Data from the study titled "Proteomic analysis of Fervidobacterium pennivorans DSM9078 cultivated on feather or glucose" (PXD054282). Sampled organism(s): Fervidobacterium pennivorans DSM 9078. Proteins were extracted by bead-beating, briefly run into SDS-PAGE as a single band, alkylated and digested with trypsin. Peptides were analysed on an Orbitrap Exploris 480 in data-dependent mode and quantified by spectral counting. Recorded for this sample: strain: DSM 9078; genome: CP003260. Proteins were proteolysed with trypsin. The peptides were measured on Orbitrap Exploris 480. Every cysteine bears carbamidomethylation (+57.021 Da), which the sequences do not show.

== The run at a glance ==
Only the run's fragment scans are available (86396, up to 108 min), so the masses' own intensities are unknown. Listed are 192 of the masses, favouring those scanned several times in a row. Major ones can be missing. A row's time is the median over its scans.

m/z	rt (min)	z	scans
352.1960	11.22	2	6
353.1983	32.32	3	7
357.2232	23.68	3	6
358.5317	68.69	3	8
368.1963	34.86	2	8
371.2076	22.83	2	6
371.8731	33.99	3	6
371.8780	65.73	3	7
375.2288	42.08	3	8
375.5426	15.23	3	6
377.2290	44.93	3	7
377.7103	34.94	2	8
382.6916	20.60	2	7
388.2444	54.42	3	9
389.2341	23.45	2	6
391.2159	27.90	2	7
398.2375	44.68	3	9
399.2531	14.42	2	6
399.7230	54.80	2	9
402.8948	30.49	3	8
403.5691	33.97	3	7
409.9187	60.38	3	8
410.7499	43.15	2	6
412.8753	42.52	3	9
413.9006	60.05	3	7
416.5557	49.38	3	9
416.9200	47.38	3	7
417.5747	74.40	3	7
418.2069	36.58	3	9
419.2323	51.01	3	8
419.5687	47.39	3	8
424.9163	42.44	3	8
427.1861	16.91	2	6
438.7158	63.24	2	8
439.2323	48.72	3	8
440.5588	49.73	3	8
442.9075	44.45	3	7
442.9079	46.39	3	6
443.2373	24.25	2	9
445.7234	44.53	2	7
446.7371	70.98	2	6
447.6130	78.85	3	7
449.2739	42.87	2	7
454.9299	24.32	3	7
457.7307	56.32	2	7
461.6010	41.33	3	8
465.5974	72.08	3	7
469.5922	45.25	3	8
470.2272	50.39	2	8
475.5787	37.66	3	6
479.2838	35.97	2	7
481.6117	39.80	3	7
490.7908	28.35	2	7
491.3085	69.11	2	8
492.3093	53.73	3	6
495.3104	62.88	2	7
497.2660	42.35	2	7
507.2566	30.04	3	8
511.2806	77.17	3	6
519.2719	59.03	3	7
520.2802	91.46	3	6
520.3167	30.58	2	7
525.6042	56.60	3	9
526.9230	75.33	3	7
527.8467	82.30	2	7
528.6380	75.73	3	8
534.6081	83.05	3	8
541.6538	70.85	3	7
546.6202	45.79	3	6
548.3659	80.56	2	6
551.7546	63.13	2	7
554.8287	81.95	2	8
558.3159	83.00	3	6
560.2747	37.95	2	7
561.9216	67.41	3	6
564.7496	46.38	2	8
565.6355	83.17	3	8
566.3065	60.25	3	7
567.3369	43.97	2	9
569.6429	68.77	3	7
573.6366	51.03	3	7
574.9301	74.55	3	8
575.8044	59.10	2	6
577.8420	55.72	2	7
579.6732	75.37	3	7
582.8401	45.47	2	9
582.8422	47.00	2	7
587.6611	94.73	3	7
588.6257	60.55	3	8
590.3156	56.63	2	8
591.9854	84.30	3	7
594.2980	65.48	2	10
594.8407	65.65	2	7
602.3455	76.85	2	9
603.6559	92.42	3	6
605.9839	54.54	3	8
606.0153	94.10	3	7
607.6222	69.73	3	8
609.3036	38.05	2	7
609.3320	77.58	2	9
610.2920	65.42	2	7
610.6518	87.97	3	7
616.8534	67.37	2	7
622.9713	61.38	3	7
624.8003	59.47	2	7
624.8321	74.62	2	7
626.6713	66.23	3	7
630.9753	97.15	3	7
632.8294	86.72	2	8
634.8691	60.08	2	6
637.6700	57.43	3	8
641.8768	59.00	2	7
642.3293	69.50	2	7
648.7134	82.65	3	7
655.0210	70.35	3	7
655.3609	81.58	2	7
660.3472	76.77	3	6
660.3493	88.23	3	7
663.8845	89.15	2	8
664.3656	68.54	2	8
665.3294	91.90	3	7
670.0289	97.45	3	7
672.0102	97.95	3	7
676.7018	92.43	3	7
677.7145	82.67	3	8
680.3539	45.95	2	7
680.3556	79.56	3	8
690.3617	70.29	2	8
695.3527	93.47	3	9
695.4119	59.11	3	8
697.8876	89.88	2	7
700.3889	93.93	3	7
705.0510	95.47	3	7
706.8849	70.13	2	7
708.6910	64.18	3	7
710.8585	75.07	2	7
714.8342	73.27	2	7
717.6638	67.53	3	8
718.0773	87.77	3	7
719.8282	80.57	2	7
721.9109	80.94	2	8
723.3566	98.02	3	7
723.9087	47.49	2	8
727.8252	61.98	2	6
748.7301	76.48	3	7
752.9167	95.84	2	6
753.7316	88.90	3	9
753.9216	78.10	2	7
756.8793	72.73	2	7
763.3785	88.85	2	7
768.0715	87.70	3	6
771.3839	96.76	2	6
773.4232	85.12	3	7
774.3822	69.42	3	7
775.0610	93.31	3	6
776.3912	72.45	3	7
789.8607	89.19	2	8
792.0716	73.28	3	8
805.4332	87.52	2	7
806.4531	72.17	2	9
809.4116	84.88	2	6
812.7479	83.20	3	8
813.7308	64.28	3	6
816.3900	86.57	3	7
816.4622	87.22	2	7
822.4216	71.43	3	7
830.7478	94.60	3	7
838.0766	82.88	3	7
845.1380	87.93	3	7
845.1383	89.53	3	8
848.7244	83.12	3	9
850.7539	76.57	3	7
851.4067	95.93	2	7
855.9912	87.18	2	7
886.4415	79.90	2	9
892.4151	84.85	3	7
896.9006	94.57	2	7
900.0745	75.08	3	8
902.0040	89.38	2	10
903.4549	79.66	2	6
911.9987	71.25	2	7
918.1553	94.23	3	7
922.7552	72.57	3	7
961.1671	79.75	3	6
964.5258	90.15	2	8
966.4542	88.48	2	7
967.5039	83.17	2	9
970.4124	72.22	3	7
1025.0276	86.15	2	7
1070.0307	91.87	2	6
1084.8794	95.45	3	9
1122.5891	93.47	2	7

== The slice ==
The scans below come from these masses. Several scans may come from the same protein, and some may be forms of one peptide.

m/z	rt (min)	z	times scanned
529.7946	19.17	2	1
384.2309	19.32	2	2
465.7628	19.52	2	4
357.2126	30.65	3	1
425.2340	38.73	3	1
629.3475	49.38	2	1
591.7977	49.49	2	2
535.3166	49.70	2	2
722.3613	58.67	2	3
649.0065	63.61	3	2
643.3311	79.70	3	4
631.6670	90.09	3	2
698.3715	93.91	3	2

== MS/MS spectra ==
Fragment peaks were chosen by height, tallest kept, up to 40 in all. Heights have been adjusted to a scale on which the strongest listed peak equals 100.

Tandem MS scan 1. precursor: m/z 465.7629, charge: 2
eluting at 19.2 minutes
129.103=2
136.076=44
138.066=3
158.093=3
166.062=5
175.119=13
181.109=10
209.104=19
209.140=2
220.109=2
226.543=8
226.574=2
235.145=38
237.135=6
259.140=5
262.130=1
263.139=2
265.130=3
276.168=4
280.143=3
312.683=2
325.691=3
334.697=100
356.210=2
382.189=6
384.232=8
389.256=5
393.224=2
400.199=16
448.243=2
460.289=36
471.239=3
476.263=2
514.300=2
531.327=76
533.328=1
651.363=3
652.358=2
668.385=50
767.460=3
Fragment ions:
| m/z | ion |
|---|---|
| 175.119 | y1 +R |
| 276.168 | y2 +T |
| 389.256 | y3 +L |
| 460.289 | y4 +A |
| 531.327 | y5 +A |
| 668.385 | y6 +H |
| 334.697 | y6^2+ |
| 767.460 | y7 +V |
| 384.232 | y7^2+ |
| 263.139 | b2 +YV |
| 400.199 | b3 +H |
| 471.239 | b4 +A |
| 158.093 | y1-NH3 |
| 259.140 | y2-NH3 |
| 514.300 | y5-NH3 |
| 651.363 | y6-NH3 |
| 325.691 | y6-H2O^2+ |
| 382.189 | b3-H2O |
| 235.145 | a2 |
| 181.109 | int HA-CO |
| 209.104 | int HA |
| 209.140 | int VH-CO |
| 237.135 | int VH |
| 280.143 | int HAA |
| 393.224 | int HAAL |
| 136.076 | imm(Y) |
Potential peptides:
* YVHAALTR - confident
From: Carbohydrate ABC transporter substrate-binding protein, CUT1 family (Ferpe_0504, H9UAU9)

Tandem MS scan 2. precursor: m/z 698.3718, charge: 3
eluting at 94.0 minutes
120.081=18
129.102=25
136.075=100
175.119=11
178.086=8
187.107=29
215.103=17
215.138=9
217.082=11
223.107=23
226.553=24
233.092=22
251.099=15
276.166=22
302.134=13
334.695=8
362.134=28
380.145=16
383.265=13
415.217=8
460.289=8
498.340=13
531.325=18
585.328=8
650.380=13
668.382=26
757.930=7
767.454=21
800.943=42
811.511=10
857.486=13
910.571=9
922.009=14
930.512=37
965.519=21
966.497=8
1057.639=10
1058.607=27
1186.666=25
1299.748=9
Relative to scan 1, the neutral mass is about 1162.58 Da heavier. The peaks in common include that scan's y1, y2, y4, y5, y6, y6^2+ and y7. Moved by the same mass, divided by the ion's charge: scan 1's y7^2+ to 965.519 (y17^2+ here).
Fragment ions:
| m/z | ion |
|---|---|
| 175.119 | y1 +R |
| 276.166 | y2 +T |
| 460.289 | y4 +AL |
| 531.325 | y5 +A |
| 668.382 | y6 +H |
| 334.695 | y6^2+ |
| 767.454 | y7 +V |
| 930.512 | y8 +Y |
| 1058.607 | y9 +K |
| 1186.666 | y10 +Q |
| 1299.748 | y11 +I |
| 650.380 | y11^2+ |
| 800.943 | y14^2+ +SDV |
| 857.486 | y15^2+ +I |
| 922.009 | y16^2+ +E |
| 965.519 | y17^2+ +S |
| 251.099 | b2 +YS |
| 380.145 | b3 +E |
| 585.328 | y10-NH3^2+ |
| 233.092 | b2-H2O |
| 362.134 | b3-H2O |
| 223.107 | a2 |
| 187.107 | int DV-CO |
| 215.103 | int DV |
| 215.138 | int LT |
| 217.082 | int SE |
| 302.134 | int SDV |
| 415.217 | int ISDV |
| 136.075 | imm(Y) |
Potential peptides:
* YSEISDVIQKYVHAALTR - confident
From: Carbohydrate ABC transporter substrate-binding protein, CUT1 family (Ferpe_0504, H9UAU9)

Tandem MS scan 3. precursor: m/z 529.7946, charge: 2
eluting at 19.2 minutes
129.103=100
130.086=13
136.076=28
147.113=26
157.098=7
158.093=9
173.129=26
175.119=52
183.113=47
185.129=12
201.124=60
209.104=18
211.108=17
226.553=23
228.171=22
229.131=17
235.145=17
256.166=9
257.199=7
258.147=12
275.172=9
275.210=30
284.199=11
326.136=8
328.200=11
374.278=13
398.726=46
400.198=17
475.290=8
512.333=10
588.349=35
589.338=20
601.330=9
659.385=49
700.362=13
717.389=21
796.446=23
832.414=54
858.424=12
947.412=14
Fragment ions:
| m/z | ion |
|---|---|
| 588.349 | y5 |
| 659.385 | y6 +A |
| 796.446 | y7 +H |
| 398.726 | y7^2+ |
| 400.198 | b3 +YVH |
| 235.145 | a2 |
| 256.166 | int AAL |
| 136.076 | imm(Y) |
Potential peptides:
* YVHAALTRQ - tentative
From: Carbohydrate ABC transporter substrate-binding protein, CUT1 family (Ferpe_0504, H9UAU9), if the peptide is right

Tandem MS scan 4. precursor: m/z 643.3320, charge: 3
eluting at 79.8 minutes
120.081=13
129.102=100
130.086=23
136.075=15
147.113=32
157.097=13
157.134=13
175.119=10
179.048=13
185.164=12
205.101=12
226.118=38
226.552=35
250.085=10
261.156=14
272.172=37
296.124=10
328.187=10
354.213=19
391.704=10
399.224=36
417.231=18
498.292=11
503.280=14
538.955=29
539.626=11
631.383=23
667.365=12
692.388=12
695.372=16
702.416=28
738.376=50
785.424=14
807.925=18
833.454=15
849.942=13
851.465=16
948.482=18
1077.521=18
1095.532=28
Fragment ions:
| m/z | ion |
|---|---|
| 147.113 | y1 +K |
| 261.156 | y2 +N |
| 503.280 | y4 +EL |
| 631.383 | y5 +K |
| 702.416 | y6 +A |
| 833.454 | y7 +M |
| 417.231 | y7^2+ |
| 948.482 | y8 +D |
| 1077.521 | y9 +E |
| 695.372 | y12^2+ +KAI |
| 807.925 | y14^2+ +PQ |
| 538.955 | y14^3+ |
| 738.376 | b7 |
| 851.465 | b8 +I |
| 1095.532 | b10 +ED |
| 129.102 | y1-H2O |
| 130.086 | y1-NH3 |
| 849.942 | y15-NH3^2+ |
| 296.124 | b3-H2O |
| 226.118 | int PQ |
| 354.213 | int PQK |
Potential peptides:
* (-17.03)-QTTPQKAIEDMAKELNK - confident
From: Carbohydrate ABC transporter substrate-binding protein, CUT1 family (Ferpe_0504, H9UAU9)

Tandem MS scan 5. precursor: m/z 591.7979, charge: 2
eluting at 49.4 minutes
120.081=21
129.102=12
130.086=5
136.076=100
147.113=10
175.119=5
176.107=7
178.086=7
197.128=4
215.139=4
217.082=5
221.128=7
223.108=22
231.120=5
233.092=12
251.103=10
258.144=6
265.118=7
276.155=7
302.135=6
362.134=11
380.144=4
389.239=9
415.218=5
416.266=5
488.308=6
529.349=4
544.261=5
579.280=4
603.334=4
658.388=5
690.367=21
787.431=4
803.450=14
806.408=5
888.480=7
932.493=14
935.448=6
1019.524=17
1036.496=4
Relative to scan 2, the neutral mass is about 910.51 Da lighter. Shared peaks include that scan's b2 and b3. Shifted by that mass: scan 2's y10 to 276.155 (y2 here), y11 to 389.239 (y3 here).
Fragment ions:
| m/z | ion |
|---|---|
| 147.113 | y1 +K |
| 276.155 | y2 +Q(+0.98) |
| 389.239 | y3 +I |
| 488.308 | y4 +V |
| 603.334 | y5 +D |
| 690.367 | y6 +S |
| 803.450 | y7 +I |
| 932.493 | y8 +E |
| 1019.524 | y9 +S |
| 251.103 | b2 +YS |
| 380.144 | b3 +E |
| 129.102 | y1-H2O |
| 130.086 | y1-NH3 |
| 258.144 | y2-H2O |
| 233.092 | b2-H2O |
| 362.134 | b3-H2O |
| 223.108 | a2 |
| 217.082 | int SE |
| 302.135 | int SDV |
| 415.218 | int ISDV |
| 136.076 | imm(Y) |
Potential peptides:
* YSEISDVIQ(+0.98)K - confident
From: Carbohydrate ABC transporter substrate-binding protein, CUT1 family (Ferpe_0504, H9UAU9)

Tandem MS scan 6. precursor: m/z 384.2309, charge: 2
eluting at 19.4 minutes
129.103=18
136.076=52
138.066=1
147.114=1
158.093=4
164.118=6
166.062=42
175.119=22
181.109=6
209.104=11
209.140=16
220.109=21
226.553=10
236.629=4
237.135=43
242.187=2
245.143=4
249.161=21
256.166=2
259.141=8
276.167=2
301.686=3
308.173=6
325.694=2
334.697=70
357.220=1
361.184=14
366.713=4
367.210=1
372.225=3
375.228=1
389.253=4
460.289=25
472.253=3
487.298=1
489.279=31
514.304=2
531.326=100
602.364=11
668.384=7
Against scan 1, this peptide measures about 163.06 Da lighter. The peaks in common include that scan's y1, y2, y3, y4, y5, y6 and y6^2+. Shifted by that mass: scan 1's b3 to 237.135 (b2 here), b4 to 308.173 (b3 here).
Fragment ions:
| m/z | ion |
|---|---|
| 175.119 | y1 +R |
| 276.167 | y2 +T |
| 389.253 | y3 +L |
| 460.289 | y4 +A |
| 531.326 | y5 +A |
| 668.384 | y6 +H |
| 334.697 | y6^2+ |
| 237.135 | b2 +VH |
| 308.173 | b3 +A |
| 158.093 | y1-NH3 |
| 259.141 | y2-NH3 |
| 372.225 | y3-NH3 |
| 514.304 | y5-NH3 |
| 325.694 | y6-H2O^2+ |
| 209.140 | a2 |
| 375.228 | precursor-H2O^2+ |
| 181.109 | int HA-CO |
| 209.104 | int HA |
| 256.166 | int AAL |
Potential peptides:
* VHAALTR - confident
From: Carbohydrate ABC transporter substrate-binding protein, CUT1 family (Ferpe_0504, H9UAU9)

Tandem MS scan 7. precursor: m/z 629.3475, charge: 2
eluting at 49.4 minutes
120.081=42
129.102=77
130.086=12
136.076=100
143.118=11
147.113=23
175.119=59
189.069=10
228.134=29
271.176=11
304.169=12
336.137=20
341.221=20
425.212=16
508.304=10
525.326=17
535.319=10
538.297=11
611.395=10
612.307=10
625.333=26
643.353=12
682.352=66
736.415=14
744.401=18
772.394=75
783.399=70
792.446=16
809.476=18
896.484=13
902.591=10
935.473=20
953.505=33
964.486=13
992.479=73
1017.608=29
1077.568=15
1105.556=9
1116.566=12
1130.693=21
Fragment ions:
| m/z | ion |
|---|---|
| 175.119 | y1 +R |
| 525.326 | y4 +PRP |
| 809.476 | y7 +NAV |
| 535.319 | y9^2+ +FI |
| 189.069 | b2 +GM |
| 336.137 | b3 +F |
| 508.304 | y4-NH3 |
| 792.446 | y7-NH3 |
| 120.081 | imm(F) |
Potential peptides:
* GMFINAVPRPR - confident
From: Carbohydrate ABC transporter substrate-binding protein, CUT1 family (Ferpe_0504, H9UAU9)

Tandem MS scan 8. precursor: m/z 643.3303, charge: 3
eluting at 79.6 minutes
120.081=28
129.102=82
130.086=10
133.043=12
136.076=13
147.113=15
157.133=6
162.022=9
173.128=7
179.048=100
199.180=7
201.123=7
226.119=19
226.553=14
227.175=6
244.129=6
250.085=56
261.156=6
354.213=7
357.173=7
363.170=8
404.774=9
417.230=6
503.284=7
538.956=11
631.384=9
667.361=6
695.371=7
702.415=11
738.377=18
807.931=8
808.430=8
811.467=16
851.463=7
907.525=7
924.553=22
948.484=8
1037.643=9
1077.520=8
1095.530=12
The same precursor as scan 4 and at about the same time. Shared peaks include that scan's y5, y6, y7^2+, y8, y9, y12^2+, y14^2+ and y14^3+.
Fragment ions:
| m/z | ion |
|---|---|
| 147.113 | y1 +K |
| 261.156 | y2 +N |
| 503.284 | y4 +EL |
| 631.384 | y5 +K |
| 702.415 | y6 +A |
| 417.230 | y7^2+ +M |
| 948.484 | y8 +D |
| 1077.520 | y9 +E |
| 695.371 | y12^2+ +KAI |
| 807.931 | y14^2+ +PQ |
| 538.956 | y14^3+ |
| 738.377 | b7 |
| 851.463 | b8 +I |
| 1095.530 | b10 +ED |
| 129.102 | y1-H2O |
| 130.086 | y1-NH3 |
| 244.129 | y2-NH3 |
| 354.213 | int PQK |
| 808.430 | y14^2+ 13C |
Potential peptides:
* (-17.03)-QTTPQKAIEDMAKELNK - confident
From: Carbohydrate ABC transporter substrate-binding protein, CUT1 family (Ferpe_0504, H9UAU9)
Apparently also in the isolation window: IKNIVNEILAC/2 at m/z 643.86, with y1 179.048, y2 250.085, y3 363.170, b7 811.467, b8 924.553, b9 1037.643

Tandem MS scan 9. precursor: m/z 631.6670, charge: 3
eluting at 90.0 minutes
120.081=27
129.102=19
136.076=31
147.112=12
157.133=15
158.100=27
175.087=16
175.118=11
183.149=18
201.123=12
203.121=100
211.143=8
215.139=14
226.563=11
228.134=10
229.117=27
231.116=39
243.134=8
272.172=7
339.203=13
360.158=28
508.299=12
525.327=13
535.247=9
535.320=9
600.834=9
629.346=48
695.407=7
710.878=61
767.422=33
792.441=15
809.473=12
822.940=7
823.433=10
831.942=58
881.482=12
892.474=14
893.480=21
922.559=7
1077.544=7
Against scan 7, the neutral mass is about 635.30 Da heavier. The peaks in common include that scan's y1, y4, y7 and y9^2+.
Fragment ions:
| m/z | ion |
|---|---|
| 175.118 | y1 +R |
| 272.172 | y2 +P |
| 525.327 | y4 +PR |
| 809.473 | y7 +NAV |
| 922.559 | y8 +I |
| 535.320 | y9^2+ +F |
| 600.834 | y10^2+ +M |
| 629.346 | y11^2+ +G |
| 710.878 | y12^2+ +Y |
| 767.422 | y13^2+ +L |
| 831.942 | y14^2+ +E |
| 881.482 | y15^2+ +V |
| 231.116 | b2 +MV |
| 360.158 | b3 +E |
| 508.299 | y4-NH3 |
| 792.441 | y7-NH3 |
| 822.940 | y14-H2O^2+ |
| 823.433 | y14-NH3^2+ |
| 203.121 | a2 |
| 201.123 | int VE-CO |
| 215.139 | int EL-CO |
| 228.134 | int IN |
| 229.117 | int VE |
| 243.134 | int EL |
| 120.081 | imm(F) |
| 136.076 | imm(Y) |
Potential peptides:
* MVELYGMFINAVPRPR - confident
From: Carbohydrate ABC transporter substrate-binding protein, CUT1 family (Ferpe_0504, H9UAU9)

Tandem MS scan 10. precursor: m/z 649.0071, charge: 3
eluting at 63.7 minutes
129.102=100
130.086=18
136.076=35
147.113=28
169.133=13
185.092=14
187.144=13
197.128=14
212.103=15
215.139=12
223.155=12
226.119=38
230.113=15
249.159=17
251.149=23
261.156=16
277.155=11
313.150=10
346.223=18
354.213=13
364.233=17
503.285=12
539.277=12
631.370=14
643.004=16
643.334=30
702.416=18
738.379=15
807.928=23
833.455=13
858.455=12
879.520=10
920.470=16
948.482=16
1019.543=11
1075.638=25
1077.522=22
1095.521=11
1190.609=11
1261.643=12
Against scan 4, this peptide measures about 17.03 Da heavier. The peaks in common include scan 4's y1, y2, y4, y6, y7, y8, y9 and y14^2+.
Fragment ions:
| m/z | ion |
|---|---|
| 147.113 | y1 +K |
| 261.156 | y2 +N |
| 503.285 | y4 +EL |
| 702.416 | y6 +AK |
| 833.455 | y7 +M |
| 948.482 | y8 +D |
| 1077.522 | y9 +E |
| 1190.609 | y10 +I |
| 1261.643 | y11 +A |
| 807.928 | y14^2+ +PQK |
| 858.455 | y15^2+ +T |
| 230.113 | b2 +QT |
| 129.102 | y1-H2O |
| 130.086 | y1-NH3 |
| 212.103 | b2-H2O |
| 313.150 | b3-H2O |
| 738.379 | b7-NH3 |
| 1095.521 | b10-NH3 |
| 643.004 | precursor-H2O^3+ |
| 643.334 | precursor-NH3^3+ |
| 226.119 | int PQ |
| 354.213 | int PQK |
Potential peptides:
* QTTPQKAIEDMAKELNK - confident
From: Carbohydrate ABC transporter substrate-binding protein, CUT1 family (Ferpe_0504, H9UAU9)

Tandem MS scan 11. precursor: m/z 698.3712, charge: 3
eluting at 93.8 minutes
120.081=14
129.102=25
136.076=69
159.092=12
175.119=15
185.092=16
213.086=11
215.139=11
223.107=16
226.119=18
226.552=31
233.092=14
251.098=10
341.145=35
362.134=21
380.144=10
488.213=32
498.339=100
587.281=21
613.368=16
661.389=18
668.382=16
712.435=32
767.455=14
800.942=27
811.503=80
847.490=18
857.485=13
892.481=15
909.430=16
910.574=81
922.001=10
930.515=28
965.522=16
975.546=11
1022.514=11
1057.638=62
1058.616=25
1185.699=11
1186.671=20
Same precursor as scan 2 and at about the same time. Shared peaks include scan 2's y7, y8, y9, y10, y14^2+, y15^2+, y16^2+ and y17^2+.
Fragment ions:
| m/z | ion |
|---|---|
| 175.119 | y1 +R |
| 668.382 | y6 |
| 767.455 | y7 +V |
| 930.515 | y8 +Y |
| 1058.616 | y9 +K |
| 1186.671 | y10 +Q |
| 800.942 | y14^2+ |
| 857.485 | y15^2+ +I |
| 922.001 | y16^2+ +E |
| 965.522 | y17^2+ +S |
| 380.144 | b3 +YSE |
| 233.092 | b2-H2O |
| 362.134 | b3-H2O |
| 223.107 | a2 |
| 136.076 | imm(Y) |
Potential peptides:
* YSEISDVIQKYVHAALTR - confident
From: Carbohydrate ABC transporter substrate-binding protein, CUT1 family (Ferpe_0504, H9UAU9)

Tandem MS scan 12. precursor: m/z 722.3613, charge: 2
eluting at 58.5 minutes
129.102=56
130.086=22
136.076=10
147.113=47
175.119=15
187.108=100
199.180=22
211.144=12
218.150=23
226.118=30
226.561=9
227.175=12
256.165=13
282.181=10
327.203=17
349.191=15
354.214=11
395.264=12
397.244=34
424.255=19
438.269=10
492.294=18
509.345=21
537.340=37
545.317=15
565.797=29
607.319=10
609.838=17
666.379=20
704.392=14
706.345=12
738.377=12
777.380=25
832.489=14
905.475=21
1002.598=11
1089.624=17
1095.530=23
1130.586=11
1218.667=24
Compared with scan 8, this peptide measures about 484.26 Da lighter. Shared peaks include scan 8's b7, b10 and y1. Shifted by that mass, divided by the ion's charge: that scan's y6 to 218.150 (y2 here), y14^2+ to 565.797 (y10^2+ here).
Fragment ions:
| m/z | ion |
|---|---|
| 147.113 | y1 +K |
| 218.150 | y2 +A |
| 349.191 | y3 +M |
| 706.345 | y6 +IED |
| 777.380 | y7 +A |
| 905.475 | y8 +K |
| 1130.586 | y10 +PQ |
| 565.797 | y10^2+ |
| 738.377 | b7 |
| 1095.530 | b10 +IED |
| 129.102 | y1-H2O |
| 130.086 | y1-NH3 |
| 607.319 | y11-H2O^2+ |
| 354.214 | int PQK |
Potential peptides:
* (-17.03)-QTTPQKAIEDMAK - confident
From: Carbohydrate ABC transporter substrate-binding protein, CUT1 family (Ferpe_0504, H9UAU9)

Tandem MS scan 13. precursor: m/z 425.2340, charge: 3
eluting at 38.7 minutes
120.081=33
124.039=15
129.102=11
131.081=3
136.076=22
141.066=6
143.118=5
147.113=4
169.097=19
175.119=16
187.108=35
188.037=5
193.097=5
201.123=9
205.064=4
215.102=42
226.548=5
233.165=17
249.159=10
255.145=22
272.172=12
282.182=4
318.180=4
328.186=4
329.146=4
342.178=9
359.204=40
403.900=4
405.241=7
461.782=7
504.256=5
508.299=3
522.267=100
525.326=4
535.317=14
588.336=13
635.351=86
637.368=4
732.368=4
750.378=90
Against scan 7, this peptide measures about 16.00 Da heavier. Shared peaks include that scan's y1, y4 and y9^2+. Shifted by that mass: that scan's b2 to 205.064.
Fragment ions:
| m/z | ion |
|---|---|
| 175.119 | y1 +R |
| 272.172 | y2 +P |
| 525.326 | y4 +PR |
| 405.241 | y7^2+ +NAV |
| 461.782 | y8^2+ +I |
| 535.317 | y9^2+ +F |
| 205.064 | b2 +GM(+15.99) |
| 255.145 | y2-NH3 |
| 508.299 | y4-NH3 |
| 141.066 | b2-CH4SO |
| 403.900 | precursor-CH4SO^3+ |
| 120.081 | imm(F) |
Potential peptides:
* GM(+15.99)FINAVPRPR - confident
From: Carbohydrate ABC transporter substrate-binding protein, CUT1 family (Ferpe_0504, H9UAU9)

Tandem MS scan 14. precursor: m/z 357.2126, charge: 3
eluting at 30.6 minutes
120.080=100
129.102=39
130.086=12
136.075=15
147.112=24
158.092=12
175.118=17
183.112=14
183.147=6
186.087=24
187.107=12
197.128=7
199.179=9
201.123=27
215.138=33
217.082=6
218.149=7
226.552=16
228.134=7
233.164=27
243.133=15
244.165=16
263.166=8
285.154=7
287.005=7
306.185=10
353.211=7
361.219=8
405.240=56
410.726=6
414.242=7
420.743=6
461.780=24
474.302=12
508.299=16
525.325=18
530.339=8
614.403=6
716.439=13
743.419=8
Relative to scan 13, this peptide measures about 204.06 Da lighter. The peaks in common include that scan's y1, y4, y7^2+ and y8^2+.
Fragment ions:
| m/z | ion |
|---|---|
| 175.118 | y1 +R |
| 525.325 | y4 +PRP |
| 263.166 | y4^2+ |
| 405.240 | y7^2+ +NAV |
| 461.780 | y8^2+ +I |
| 158.092 | y1-NH3 |
| 508.299 | y4-NH3 |
| 233.164 | a2 |
| 186.087 | int NA |
| 197.128 | int VP |
| 228.134 | int IN |
| 285.154 | int NAV |
| 120.080 | imm(F) |
Potential peptides:
* FINAVPRPR - fairly confident
From: Carbohydrate ABC transporter substrate-binding protein, CUT1 family (Ferpe_0504, H9UAU9)

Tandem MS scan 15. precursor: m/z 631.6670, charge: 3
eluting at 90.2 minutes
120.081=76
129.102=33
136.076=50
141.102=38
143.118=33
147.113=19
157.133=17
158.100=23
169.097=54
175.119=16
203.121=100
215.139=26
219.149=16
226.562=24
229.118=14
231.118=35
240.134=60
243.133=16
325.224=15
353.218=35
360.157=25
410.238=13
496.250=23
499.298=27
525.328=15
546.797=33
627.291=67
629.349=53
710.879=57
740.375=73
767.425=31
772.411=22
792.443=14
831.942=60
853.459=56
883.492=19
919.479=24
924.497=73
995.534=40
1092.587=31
The same precursor as scan 9 and at about the same time. The peaks in common include scan 9's b2, b3, y1, y4, y11^2+, y12^2+, y13^2+ and y14^2+.
Fragment ions:
| m/z | ion |
|---|---|
| 175.119 | y1 +R |
| 525.328 | y4 +PRP |
| 629.349 | y11^2+ |
| 710.879 | y12^2+ +Y |
| 767.425 | y13^2+ +L |
| 831.942 | y14^2+ +E |
| 231.118 | b2 +MV |
| 360.157 | b3 +E |
| 792.443 | y7-NH3 |
| 203.121 | a2 |
| 120.081 | imm(F) |
| 136.076 | imm(Y) |
Potential peptides:
* MVELYGMFINAVPRPR - fairly confident
From: Carbohydrate ABC transporter substrate-binding protein, CUT1 family (Ferpe_0504, H9UAU9)

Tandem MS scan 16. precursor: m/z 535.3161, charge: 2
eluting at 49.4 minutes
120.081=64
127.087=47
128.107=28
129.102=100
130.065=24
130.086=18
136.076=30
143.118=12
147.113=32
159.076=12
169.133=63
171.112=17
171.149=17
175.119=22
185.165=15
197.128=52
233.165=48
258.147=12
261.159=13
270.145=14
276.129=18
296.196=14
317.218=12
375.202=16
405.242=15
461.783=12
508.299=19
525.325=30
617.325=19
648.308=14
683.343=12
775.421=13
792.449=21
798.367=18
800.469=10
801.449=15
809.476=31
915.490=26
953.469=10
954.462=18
The same neutral mass as scan 14, at another charge, but 19 min later. Shared peaks include scan 14's y1, y4, y7^2+ and y8^2+.
Fragment ions:
| m/z | ion |
|---|---|
| 175.119 | y1 +R |
| 525.325 | y4 +PRP |
| 809.476 | y7 +NAV |
| 405.242 | y7^2+ |
| 461.783 | y8^2+ +I |
| 261.159 | b2 +FI |
| 375.202 | b3 +N |
| 508.299 | y4-NH3 |
| 792.449 | y7-NH3 |
| 233.165 | a2 |
| 120.081 | imm(F) |
Potential peptides:
* FINAVPRPR - confident
From: Carbohydrate ABC transporter substrate-binding protein, CUT1 family (Ferpe_0504, H9UAU9)

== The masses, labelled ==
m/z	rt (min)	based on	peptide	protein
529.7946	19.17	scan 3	YVHAALTRQ (only a guess)	Carbohydrate ABC transporter substrate-binding protein, CUT1 family (H9UAU9), if the peptide is right
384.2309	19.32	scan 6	VHAALTR	Carbohydrate ABC transporter substrate-binding protein, CUT1 family (H9UAU9)
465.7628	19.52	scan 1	YVHAALTR	Carbohydrate ABC transporter substrate-binding protein, CUT1 family (H9UAU9)
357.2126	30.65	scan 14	FINAVPRPR	Carbohydrate ABC transporter substrate-binding protein, CUT1 family (H9UAU9)
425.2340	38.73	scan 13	GM(+15.99)FINAVPRPR	Carbohydrate ABC transporter substrate-binding protein, CUT1 family (H9UAU9)
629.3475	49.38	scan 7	GMFINAVPRPR	Carbohydrate ABC transporter substrate-binding protein, CUT1 family (H9UAU9)
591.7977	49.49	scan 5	YSEISDVIQ(+0.98)K	Carbohydrate ABC transporter substrate-binding protein, CUT1 family (H9UAU9)
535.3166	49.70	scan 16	FINAVPRPR	Carbohydrate ABC transporter substrate-binding protein, CUT1 family (H9UAU9)
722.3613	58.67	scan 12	(-17.03)-QTTPQKAIEDMAK	Carbohydrate ABC transporter substrate-binding protein, CUT1 family (H9UAU9)
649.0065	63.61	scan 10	QTTPQKAIEDMAKELNK	Carbohydrate ABC transporter substrate-binding protein, CUT1 family (H9UAU9)
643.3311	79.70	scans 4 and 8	(-17.03)-QTTPQKAIEDMAKELNK	Carbohydrate ABC transporter substrate-binding protein, CUT1 family (H9UAU9)
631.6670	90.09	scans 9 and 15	MVELYGMFINAVPRPR	Carbohydrate ABC transporter substrate-binding protein, CUT1 family (H9UAU9)
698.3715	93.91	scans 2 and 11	YSEISDVIQKYVHAALTR	Carbohydrate ABC transporter substrate-binding protein, CUT1 family (H9UAU9)

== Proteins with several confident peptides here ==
- Scans 1, 2, 4, 5, 6, 7, 8, 9, 10, 11, 12, 13, 14, 15 and 16: 9 peptides of Carbohydrate ABC transporter substrate-binding protein, CUT1 family (Ferpe_0504, H9UAU9). These scans cover residues 359-374 and 378-412 of its 416 residues. Scan 3 may belong here too.